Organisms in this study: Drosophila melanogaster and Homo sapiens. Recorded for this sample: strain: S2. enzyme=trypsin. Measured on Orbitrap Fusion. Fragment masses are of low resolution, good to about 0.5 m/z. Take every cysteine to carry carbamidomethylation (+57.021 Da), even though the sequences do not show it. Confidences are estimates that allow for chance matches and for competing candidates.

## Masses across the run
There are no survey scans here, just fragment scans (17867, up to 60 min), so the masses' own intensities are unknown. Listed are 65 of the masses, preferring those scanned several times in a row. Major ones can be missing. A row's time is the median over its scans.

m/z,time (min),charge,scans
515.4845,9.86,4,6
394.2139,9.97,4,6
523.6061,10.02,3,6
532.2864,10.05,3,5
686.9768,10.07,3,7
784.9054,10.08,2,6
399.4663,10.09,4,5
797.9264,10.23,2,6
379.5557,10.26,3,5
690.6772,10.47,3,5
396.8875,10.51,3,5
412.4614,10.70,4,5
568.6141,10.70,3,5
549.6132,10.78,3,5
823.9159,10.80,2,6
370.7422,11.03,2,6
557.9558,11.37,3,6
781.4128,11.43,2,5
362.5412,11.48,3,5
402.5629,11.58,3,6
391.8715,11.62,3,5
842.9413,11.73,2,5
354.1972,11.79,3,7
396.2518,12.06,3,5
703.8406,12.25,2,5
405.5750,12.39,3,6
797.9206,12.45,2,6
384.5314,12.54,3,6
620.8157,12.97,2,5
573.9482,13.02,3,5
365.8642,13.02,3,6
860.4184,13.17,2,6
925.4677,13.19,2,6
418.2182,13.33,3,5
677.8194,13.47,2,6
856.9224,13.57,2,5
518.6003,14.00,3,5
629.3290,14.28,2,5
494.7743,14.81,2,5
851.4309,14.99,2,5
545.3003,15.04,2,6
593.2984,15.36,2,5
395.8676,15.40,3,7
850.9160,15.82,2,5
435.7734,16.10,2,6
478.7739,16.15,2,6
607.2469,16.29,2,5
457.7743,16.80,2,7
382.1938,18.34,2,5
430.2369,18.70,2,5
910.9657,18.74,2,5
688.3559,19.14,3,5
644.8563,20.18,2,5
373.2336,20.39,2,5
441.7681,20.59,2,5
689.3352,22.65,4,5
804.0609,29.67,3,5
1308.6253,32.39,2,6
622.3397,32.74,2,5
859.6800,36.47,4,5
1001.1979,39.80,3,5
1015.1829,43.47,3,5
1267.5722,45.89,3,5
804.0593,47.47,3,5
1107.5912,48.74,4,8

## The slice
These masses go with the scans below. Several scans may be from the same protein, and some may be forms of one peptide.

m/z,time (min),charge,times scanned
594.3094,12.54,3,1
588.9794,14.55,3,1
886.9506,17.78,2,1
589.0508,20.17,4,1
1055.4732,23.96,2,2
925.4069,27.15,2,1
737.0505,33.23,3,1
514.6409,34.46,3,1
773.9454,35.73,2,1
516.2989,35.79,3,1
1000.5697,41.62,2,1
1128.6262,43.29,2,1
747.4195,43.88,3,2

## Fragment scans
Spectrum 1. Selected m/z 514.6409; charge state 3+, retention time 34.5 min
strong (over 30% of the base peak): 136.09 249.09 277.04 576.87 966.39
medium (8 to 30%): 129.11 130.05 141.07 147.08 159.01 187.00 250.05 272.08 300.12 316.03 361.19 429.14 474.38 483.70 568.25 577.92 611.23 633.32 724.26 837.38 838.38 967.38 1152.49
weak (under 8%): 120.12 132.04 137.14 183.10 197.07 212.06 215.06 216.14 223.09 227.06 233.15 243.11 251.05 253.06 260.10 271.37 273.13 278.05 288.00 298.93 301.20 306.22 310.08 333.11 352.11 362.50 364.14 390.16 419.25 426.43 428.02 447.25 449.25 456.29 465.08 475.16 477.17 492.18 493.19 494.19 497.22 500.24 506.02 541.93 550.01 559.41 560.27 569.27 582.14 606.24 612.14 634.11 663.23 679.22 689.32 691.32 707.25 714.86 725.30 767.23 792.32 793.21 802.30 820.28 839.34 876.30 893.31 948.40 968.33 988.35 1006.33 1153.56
Top hit: LYLWEILHLTIK - 99%
Protein: Nuclear cap-binding protein subunit 1 (Cbp80, Q7K4N3)
Matched peaks: 147.08 (y1); 260.10 (y2); 361.19 (y3); 474.38 (y4); 611.23 (y5); 724.26 (y6); 837.38 (y7); 419.25 (y7++); 966.39 (y8); 483.70 (y8++); 1152.49 (y9); 576.87 (y9++); 633.32 (y10++); 714.86 (y11++); 277.04 (b2); 390.16 (b3); 129.11 (y1-H2O); 249.09 (a2); 568.25 (y9-NH3++ or y9-H2O++); 136.09 (Imm-Y); 159.01 (Imm-W); 612.14 (y5 isotope); 725.30 (y6 isotope); 838.38 (y7 isotope); 967.38 (y8 isotope); 1153.56 (y9 isotope)

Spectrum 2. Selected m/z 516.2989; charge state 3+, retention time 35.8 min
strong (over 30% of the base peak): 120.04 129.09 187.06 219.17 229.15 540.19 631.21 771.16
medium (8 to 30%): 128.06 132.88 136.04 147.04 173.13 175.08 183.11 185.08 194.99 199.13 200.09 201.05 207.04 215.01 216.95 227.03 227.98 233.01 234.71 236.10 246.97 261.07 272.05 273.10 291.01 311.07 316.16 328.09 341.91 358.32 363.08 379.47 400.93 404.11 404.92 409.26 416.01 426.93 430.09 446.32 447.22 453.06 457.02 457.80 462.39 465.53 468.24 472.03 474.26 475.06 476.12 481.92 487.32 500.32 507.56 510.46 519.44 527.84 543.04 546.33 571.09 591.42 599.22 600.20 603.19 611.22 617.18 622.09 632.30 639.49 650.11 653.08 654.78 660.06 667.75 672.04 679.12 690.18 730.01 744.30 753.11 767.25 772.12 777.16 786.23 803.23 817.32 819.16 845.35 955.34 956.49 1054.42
Top hit: IDVFVQTLLNLGSK - 99%
Protein: Nuclear cap-binding protein subunit 1 (Cbp80, Q7K4N3)
Matched peaks: 147.04 (y1); 291.01 (y3); 404.11 (y4); 631.21 (y6); 744.30 (y7); 845.35 (y8); 487.32 (y9++); 660.06 (y12++); 328.09 (b3); 475.06 (b4); 803.23 (b7); 129.09 (y1-H2O); 216.95 (y2-NH3); 229.15 (b2 or b4-H2O++); 120.04 (Imm-F); 632.30 (y6 isotope)

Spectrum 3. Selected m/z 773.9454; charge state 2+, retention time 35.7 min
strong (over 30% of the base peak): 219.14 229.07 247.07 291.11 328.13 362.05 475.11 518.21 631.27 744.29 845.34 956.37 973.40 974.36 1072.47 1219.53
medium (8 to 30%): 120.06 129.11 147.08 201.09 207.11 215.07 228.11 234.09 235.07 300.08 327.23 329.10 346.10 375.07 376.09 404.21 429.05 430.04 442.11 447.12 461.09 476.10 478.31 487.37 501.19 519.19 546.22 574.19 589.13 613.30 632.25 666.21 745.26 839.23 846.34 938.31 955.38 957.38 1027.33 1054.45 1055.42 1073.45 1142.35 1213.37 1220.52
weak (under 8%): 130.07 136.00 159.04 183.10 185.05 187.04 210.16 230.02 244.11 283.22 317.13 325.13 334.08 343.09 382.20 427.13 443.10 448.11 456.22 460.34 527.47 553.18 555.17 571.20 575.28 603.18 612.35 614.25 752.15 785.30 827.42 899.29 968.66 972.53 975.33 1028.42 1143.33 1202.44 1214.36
Same neutral mass as scan 2, at another charge and at about the same time. The peaks in common include scan 2's b4, y1, y3, y4, y6, y7, y8 and y9++.
Top hit: IDVFVQTLLNLGSK - 99%
Protein: Nuclear cap-binding protein subunit 1 (Cbp80, Q7K4N3)
Matched peaks: 147.08 (y1); 234.09 (y2); 291.11 (y3); 404.21 (y4); 518.21 (y5); 631.27 (y6); 744.29 (y7); 845.34 (y8); 973.40 (y9); 487.37 (y9++); 1072.47 (y10); 1219.53 (y11); 229.07 (b2); 328.13 (b3); 475.11 (b4); 574.19 (b5); 129.11 (y1-H2O); 501.19 (y5-NH3); 613.30 (y6-H2O); 827.42 (y8-H2O); 955.38 (y9-H2O); 1054.45 (y10-H2O); 785.30 (b7-H2O); 899.29 (b8-NH3); 201.09 (a2); 300.08 (a3); 447.12 (a4); 546.22 (a5); 120.06 (Imm-F); 476.10 (b4 isotope); 519.19 (y5 isotope); 575.28 (b5 isotope); 632.25 (y6 isotope); 745.26 (y7 isotope); 846.34 (y8 isotope); 974.36 (y9 isotope); 1055.42 (y10-H2O isotope); 1073.45 (y10 isotope); 1220.52 (y11 isotope)

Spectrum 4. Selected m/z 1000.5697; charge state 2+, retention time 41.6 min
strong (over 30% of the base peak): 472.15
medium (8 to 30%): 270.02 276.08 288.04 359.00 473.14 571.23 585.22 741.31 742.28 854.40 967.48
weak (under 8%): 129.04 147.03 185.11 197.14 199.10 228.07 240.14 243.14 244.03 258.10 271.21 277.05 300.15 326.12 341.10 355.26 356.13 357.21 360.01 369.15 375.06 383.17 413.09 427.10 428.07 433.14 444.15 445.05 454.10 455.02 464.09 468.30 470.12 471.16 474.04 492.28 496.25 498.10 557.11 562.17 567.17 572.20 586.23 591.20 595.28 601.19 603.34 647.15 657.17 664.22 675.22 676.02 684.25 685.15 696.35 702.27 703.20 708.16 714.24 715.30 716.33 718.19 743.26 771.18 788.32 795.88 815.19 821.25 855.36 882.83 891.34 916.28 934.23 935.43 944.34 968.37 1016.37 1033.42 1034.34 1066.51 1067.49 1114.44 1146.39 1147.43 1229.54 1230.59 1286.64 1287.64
Top hit: DTAALLEGYVLIGLVPVEK - 99%
Protein: GM15464p (CG30122-RB, C7LAA5)
Matched peaks: 147.03 (y1); 276.08 (y2); 375.06 (y3); 571.23 (y5); 684.25 (y6); 741.31 (y7); 854.40 (y8); 967.48 (y9); 1066.51 (y10); 1229.54 (y11); 1286.64 (y12); 288.04 (b3); 359.00 (b4); 585.22 (b6); 714.24 (b7); 771.18 (b8); 934.23 (b9); 1033.42 (b10); 1146.39 (b11); 129.04 (y1-H2O); 258.10 (y2-H2O); 270.02 (b3-H2O); 341.10 (b4-H2O); 567.17 (b6-H2O); 916.28 (b9-H2O); 444.15 (a5); 472.15 (y4 or b5); 360.01 (b4 isotope); 572.20 (y5 isotope); 586.23 (b6 isotope); 685.15 (y6 isotope); 715.30 (b7 isotope); 742.28 (y7 isotope); 855.36 (y8 isotope); 935.43 (b9 isotope); 1034.34 (b10 isotope); 1067.49 (y10 isotope); 1147.43 (b11 isotope); 1230.59 (y11 isotope); 1287.64 (y12 isotope)

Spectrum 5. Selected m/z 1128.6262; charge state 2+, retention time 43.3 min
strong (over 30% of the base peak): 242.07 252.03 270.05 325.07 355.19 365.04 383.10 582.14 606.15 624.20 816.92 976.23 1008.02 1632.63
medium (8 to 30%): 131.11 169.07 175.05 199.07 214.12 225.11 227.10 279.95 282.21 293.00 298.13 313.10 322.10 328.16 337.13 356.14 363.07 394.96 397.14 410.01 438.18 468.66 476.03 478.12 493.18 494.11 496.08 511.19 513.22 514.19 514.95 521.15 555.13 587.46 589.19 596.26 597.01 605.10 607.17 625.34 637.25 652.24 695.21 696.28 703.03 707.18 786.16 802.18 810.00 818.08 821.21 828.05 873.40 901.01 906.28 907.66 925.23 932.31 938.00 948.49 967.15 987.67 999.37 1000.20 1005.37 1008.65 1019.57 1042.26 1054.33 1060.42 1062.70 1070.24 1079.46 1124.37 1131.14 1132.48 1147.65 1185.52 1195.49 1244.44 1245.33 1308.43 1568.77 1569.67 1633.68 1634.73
Top hit: LQPATLPQVLAQATEILFM[Oxidation]R - 99%
Protein: Nuclear cap-binding protein subunit 1 (Cbp80, Q7K4N3)
Matched peaks: 175.05 (y1); 582.14 (y4); 695.21 (y5); 925.23 (y7); 1124.37 (y9); 1195.49 (y10); 1308.43 (y11); 1632.63 (y14); 816.92 (y14++); 873.40 (y15++); 1008.02 (y18++); 242.07 (b2); 410.01 (b4); 511.19 (b5); 624.20 (b6); 948.49 (b9); 1132.48 (b11); 493.18 (b5-H2O); 606.15 (b6-H2O); 596.26 (a6); 322.10 (y2 or b3-NH3); 625.34 (b6 isotope); 1633.68 (y14 isotope)

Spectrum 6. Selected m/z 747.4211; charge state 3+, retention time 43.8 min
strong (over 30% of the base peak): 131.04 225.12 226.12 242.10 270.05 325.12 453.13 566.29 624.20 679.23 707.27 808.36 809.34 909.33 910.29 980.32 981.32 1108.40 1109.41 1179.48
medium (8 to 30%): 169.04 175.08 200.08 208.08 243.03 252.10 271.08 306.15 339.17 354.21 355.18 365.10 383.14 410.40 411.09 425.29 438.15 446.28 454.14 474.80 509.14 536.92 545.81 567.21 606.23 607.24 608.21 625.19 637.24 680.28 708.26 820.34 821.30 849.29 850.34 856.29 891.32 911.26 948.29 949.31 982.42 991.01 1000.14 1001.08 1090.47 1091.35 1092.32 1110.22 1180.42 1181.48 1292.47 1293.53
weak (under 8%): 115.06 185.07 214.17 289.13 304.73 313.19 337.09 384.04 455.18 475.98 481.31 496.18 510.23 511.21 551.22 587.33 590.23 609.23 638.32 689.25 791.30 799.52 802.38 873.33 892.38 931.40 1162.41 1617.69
Relative to scan 5, the neutral mass is about 16.00 Da lighter. Recurring here: that scan's b2, b5, b6, b9 and y1. Moved by the same mass: scan 5's y4 to 566.29, y5 to 679.23, y7 to 909.33, y9 to 1108.40, y10 to 1179.48.
Top hit: LQPATLPQVLAQATEILFMR - 99%
Protein: Nuclear cap-binding protein subunit 1 (Cbp80, Q7K4N3)
Matched peaks: 175.08 (y1); 306.15 (y2); 453.13 (y3); 566.29 (y4); 679.23 (y5); 808.36 (y6); 909.33 (y7); 980.32 (y8); 1108.40 (y9); 1179.48 (y10); 590.23 (y10++); 1292.47 (y11); 1000.14 (y18++); 242.10 (b2); 339.17 (b3); 511.21 (b5); 624.20 (b6); 849.29 (b8); 425.29 (b8++); 948.29 (b9); 474.80 (b9++); 791.30 (y6-NH3); 891.32 (y7-H2O); 1090.47 (y9-H2O); 1091.35 (y9-NH3); 1162.41 (y10-NH3); 991.01 (y18-H2O++); 606.23 (b6-H2O); 931.40 (b9-NH3); 214.17 (a2); 454.14 (y3 isotope); 567.21 (y4 isotope); 625.19 (b6 isotope); 680.28 (y5 isotope); 850.34 (b8 isotope); 910.29 (y7 isotope); 981.32 (y8 isotope); 1092.32 (y9-NH3 isotope); 1109.41 (y9 isotope); 1180.42 (y10 isotope); 1293.53 (y11 isotope)

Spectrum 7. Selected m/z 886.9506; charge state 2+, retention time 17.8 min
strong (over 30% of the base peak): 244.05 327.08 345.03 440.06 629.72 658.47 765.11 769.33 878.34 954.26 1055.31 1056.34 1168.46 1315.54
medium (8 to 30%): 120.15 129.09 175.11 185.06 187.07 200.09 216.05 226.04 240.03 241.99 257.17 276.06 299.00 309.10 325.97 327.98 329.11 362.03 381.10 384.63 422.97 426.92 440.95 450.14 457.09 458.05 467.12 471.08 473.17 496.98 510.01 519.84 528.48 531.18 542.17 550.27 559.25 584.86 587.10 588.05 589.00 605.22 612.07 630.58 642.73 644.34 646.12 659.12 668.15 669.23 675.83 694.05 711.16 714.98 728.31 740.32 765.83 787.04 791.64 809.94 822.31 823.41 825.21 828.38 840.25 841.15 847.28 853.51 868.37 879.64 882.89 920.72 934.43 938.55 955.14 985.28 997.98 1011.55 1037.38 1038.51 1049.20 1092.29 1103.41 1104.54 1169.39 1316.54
Top hit: NETIFITNATHEQVR - 99%
Protein: Nuclear RNA export factor 1 (sbr, Q9U1H9)
Matched peaks: 175.11 (y1); 531.18 (y4); 668.15 (y5); 769.33 (y6); 840.25 (y7); 954.26 (y8); 1055.31 (y9); 1168.46 (y10); 584.86 (y10++); 1315.54 (y11); 658.47 (y11++); 714.98 (y12++); 765.11 (y13++); 244.05 (b2); 345.03 (b3); 458.05 (b4); 605.22 (b5); 822.31 (y7-H2O); 226.04 (b2-H2O); 327.08 (b3-H2O); 440.06 (b4-H2O); 587.10 (b5-H2O); 588.05 (b5-NH3); 216.05 (a2); 120.15 (Imm-F); 823.41 (y7-H2O isotope); 955.14 (y8 isotope); 1056.34 (y9 isotope); 1169.39 (y10 isotope); 1316.54 (y11 isotope)

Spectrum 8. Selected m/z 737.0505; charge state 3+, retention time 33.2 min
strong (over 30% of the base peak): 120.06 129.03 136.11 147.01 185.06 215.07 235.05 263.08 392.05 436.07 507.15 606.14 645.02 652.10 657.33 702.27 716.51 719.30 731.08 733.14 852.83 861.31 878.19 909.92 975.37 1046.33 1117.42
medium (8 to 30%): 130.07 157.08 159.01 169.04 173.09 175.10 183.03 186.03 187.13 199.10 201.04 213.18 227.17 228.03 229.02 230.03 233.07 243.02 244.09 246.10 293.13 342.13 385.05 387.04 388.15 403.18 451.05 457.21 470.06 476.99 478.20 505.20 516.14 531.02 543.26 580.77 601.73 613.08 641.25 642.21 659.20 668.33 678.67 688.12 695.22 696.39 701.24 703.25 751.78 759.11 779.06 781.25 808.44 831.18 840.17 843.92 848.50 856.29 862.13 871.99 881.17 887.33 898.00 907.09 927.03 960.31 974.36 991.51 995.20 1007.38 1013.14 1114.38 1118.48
Top hit: VYEICLNSLAALEDIAMKR - 99%
Protein: GM15464p (CG30122-RB, C7LAA5)
Matched peaks: 175.10 (y1); 733.14 (y6); 975.37 (y8); 1046.33 (y9); 1117.42 (y10); 659.20 (y12++); 716.51 (y13++); 909.92 (y16++); 263.08 (b2); 392.05 (b3); 235.05 (a2); 505.20 (y4 or b4); 852.83 (y15++ or b15++); 731.08 (p-H2O+++); 136.11 (Imm-Y); 1118.48 (y10 isotope)

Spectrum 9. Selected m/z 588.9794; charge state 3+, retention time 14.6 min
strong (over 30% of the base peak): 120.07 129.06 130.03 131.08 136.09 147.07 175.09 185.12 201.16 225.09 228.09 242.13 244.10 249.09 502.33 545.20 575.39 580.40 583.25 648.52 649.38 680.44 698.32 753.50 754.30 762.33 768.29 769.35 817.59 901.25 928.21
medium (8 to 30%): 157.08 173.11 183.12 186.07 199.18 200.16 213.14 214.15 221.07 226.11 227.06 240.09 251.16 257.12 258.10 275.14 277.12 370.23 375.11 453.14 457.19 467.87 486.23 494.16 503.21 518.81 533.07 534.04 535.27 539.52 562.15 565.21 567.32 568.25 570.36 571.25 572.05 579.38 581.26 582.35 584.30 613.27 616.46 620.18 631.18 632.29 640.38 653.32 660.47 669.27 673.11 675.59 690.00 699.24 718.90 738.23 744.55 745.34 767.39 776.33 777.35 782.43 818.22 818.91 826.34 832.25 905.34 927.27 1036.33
Top hit: LQQVFLMHHEQVQK - 99%
Protein: Nuclear cap-binding protein subunit 1 (Cbp80, Q7K4N3)
Matched peaks: 147.07 (y1); 275.14 (y2); 502.33 (y4); 631.18 (y5); 768.29 (y6); 905.34 (y7); 453.14 (y7++); 1036.33 (y8); 518.81 (y8++); 575.39 (y9++); 698.32 (y11++); 762.33 (y12++); 826.34 (y13++); 242.13 (b2); 370.23 (b3); 616.46 (b5); 129.06 (y1-H2O); 613.27 (y5-H2O); 214.15 (a2); 583.25 (p-H2O+++); 120.07 (Imm-F)

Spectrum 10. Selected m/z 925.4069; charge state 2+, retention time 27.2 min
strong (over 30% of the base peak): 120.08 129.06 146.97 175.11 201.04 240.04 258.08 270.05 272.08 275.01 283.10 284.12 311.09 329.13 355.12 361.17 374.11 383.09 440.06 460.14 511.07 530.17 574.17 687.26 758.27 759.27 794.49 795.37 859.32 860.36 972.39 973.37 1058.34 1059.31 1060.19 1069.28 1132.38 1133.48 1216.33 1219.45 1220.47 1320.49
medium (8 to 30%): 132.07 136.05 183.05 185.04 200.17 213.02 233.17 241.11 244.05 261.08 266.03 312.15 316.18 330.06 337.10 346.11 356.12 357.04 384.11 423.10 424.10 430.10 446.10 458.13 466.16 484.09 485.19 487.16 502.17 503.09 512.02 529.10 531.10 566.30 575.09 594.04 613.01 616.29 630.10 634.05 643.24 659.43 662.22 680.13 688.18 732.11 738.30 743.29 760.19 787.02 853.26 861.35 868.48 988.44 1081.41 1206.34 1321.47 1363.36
Top hit: NCVIFFTDDYEAAER - 99%
Protein: Nuclear RNA export factor 1 (sbr, Q9U1H9)
Matched peaks: 175.11 (y1); 446.10 (y4); 738.30 (y6); 853.26 (y7); 1069.28 (y9); 1216.33 (y10); 1363.36 (y11); 868.48 (y14++); 275.01 (b2); 374.11 (b3); 487.16 (b4); 634.05 (b5); 258.08 (b2-NH3); 357.04 (b3-NH3); 616.29 (b5-H2O); 346.11 (a3); 120.08 (Imm-F); 136.05 (Imm-Y)

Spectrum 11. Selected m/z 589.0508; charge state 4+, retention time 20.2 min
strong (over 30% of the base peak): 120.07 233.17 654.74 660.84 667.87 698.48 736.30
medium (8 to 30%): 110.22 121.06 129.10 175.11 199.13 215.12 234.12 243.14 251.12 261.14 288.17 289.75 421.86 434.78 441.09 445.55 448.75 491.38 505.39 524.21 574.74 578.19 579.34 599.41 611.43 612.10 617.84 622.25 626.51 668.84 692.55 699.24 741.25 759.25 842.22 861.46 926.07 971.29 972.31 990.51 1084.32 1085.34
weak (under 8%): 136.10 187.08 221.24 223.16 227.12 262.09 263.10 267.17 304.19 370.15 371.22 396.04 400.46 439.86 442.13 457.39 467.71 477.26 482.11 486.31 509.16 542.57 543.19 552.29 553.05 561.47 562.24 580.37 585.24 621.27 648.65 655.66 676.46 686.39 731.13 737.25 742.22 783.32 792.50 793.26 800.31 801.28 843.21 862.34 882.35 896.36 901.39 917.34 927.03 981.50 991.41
Top hit: FLIEEHLHHIIETYHHER - 99%
Protein: Nuclear cap-binding protein subunit 1 (Cbp80, Q7K4N3)
Matched peaks: 175.11 (y1); 304.19 (y2); 441.09 (y3); 578.19 (y4); 289.75 (y4++); 741.25 (y5); 842.22 (y6); 421.86 (y6++); 971.29 (y7); 1084.32 (y8); 599.41 (y9++); 667.87 (y10++); 491.38 (y11+++); 861.46 (y13++); 574.74 (y13+++); 926.07 (y14++); 617.84 (y14+++); 990.51 (y15++); 660.84 (y15+++); 698.48 (y16+++); 261.14 (b2); 882.35 (b7); 243.14 (b2-H2O); 626.51 (b10-H2O++); 233.17 (a2); 736.30 (y11++ or y17+++); 110.22 (Imm-H); 120.07 (Imm-F); 136.10 (Imm-Y); 442.13 (y3 isotope); 579.34 (y4 isotope); 742.22 (y5 isotope); 843.21 (y6 isotope); 972.31 (y7 isotope); 1085.34 (y8 isotope)

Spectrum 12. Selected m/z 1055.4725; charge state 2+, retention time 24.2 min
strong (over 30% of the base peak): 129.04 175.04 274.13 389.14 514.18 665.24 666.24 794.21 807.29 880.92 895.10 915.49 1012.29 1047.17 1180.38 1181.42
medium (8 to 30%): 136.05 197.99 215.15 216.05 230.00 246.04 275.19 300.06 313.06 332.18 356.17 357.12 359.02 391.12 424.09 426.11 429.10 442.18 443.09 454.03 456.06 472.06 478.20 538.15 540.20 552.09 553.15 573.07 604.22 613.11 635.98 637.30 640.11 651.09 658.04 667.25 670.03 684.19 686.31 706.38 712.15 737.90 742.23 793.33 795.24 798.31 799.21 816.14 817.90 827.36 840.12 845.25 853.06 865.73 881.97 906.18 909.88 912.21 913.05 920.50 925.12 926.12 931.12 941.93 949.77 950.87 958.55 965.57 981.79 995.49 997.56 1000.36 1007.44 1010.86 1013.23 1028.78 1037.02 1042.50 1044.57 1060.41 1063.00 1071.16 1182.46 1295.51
Top hit: ELNDETNNPASMELYDVR - 99%
Protein: Nuclear RNA export factor 1 (sbr, Q9U1H9)
Matched peaks: 175.04 (y1); 274.13 (y2); 389.14 (y3); 552.09 (y4); 665.24 (y5); 794.21 (y6); 925.12 (y7); 1012.29 (y8); 1180.38 (y10); 472.06 (b4); 816.14 (b7); 454.03 (b4-H2O); 684.19 (b6-H2O); 798.31 (b7-H2O); 799.21 (b7-NH3); 912.21 (b8-H2O); 215.15 (a2); 573.07 (a5); 1047.17 (p-NH3++); 136.05 (Imm-Y); 1013.23 (y8 isotope); 1181.42 (y10 isotope)

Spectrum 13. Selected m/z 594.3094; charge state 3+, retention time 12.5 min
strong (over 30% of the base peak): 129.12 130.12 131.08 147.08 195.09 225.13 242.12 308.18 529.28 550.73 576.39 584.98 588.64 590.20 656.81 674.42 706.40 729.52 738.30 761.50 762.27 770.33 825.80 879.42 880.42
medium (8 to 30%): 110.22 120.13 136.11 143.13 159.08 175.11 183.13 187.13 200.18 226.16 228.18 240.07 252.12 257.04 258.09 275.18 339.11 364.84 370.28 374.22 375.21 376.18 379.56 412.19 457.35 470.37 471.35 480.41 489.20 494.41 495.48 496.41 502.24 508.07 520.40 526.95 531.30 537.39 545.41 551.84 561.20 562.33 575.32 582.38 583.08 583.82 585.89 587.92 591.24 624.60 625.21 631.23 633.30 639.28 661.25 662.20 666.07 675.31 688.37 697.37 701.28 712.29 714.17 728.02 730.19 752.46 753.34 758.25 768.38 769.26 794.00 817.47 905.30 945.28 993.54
Relative to scan 9, the neutral mass is about 15.99 Da heavier. Shared peaks include that scan's b2, b3, y1, y2, y4, y5, y6 and y7. Shifted by that mass, divided by the ion's charge: that scan's y8++ to 526.95, y11++ to 706.40, y12++ to 770.33.
Top hit: LQQVFLM[Oxidation]HHEQVQK - 99%
Protein: Nuclear cap-binding protein subunit 1 (Cbp80, Q7K4N3)
Matched peaks: 147.08 (y1); 275.18 (y2); 374.22 (y3); 502.24 (y4); 631.23 (y5); 768.38 (y6); 905.30 (y7); 526.95 (y8++); 656.81 (y10++); 706.40 (y11++); 770.33 (y12++); 242.12 (b2); 370.28 (b3); 729.52 (b6); 129.12 (y1-H2O); 588.64 (p-H2O+++); 110.22 (Imm-H); 120.13 (Imm-F)

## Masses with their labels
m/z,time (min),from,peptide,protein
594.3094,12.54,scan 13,LQQVFLM[Oxidation]HHEQVQK,Cbp80
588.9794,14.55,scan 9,LQQVFLMHHEQVQK,Cbp80
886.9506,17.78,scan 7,NETIFITNATHEQVR,sbr
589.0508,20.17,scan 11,FLIEEHLHHIIETYHHER,Cbp80
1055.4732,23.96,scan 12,ELNDETNNPASMELYDVR,sbr
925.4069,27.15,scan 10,NCVIFFTDDYEAAER,sbr
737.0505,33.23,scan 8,VYEICLNSLAALEDIAMKR,GM15464p (C7LAA5)
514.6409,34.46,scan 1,LYLWEILHLTIK,Cbp80
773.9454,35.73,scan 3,IDVFVQTLLNLGSK,Cbp80
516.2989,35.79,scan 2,IDVFVQTLLNLGSK,Cbp80
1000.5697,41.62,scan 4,DTAALLEGYVLIGLVPVEK,GM15464p (C7LAA5)
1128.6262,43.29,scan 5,LQPATLPQVLAQATEILFM[Oxidation]R,Cbp80
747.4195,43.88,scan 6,LQPATLPQVLAQATEILFMR,Cbp80

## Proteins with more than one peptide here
- Scans 1, 2, 3, 5, 6, 9, 11 and 13: 5 peptides of Nuclear cap-binding protein subunit 1 (Cbp80, Q7K4N3). These scans cover residues 315-332, 385-404, 547-560, 638-649 and 757-770 of its 800 residues.
- Scans 4 and 8: 2 peptides of GM15464p (CG30122-RB, C7LAA5). These scans cover residues 498-516 and 589-607 of its 1095 residues.
- Scans 7, 10 and 12: 3 peptides of Nuclear RNA export factor 1 (sbr, Q9U1H9). These scans cover residues 152-166, 488-505 and 524-538 of its 672 residues.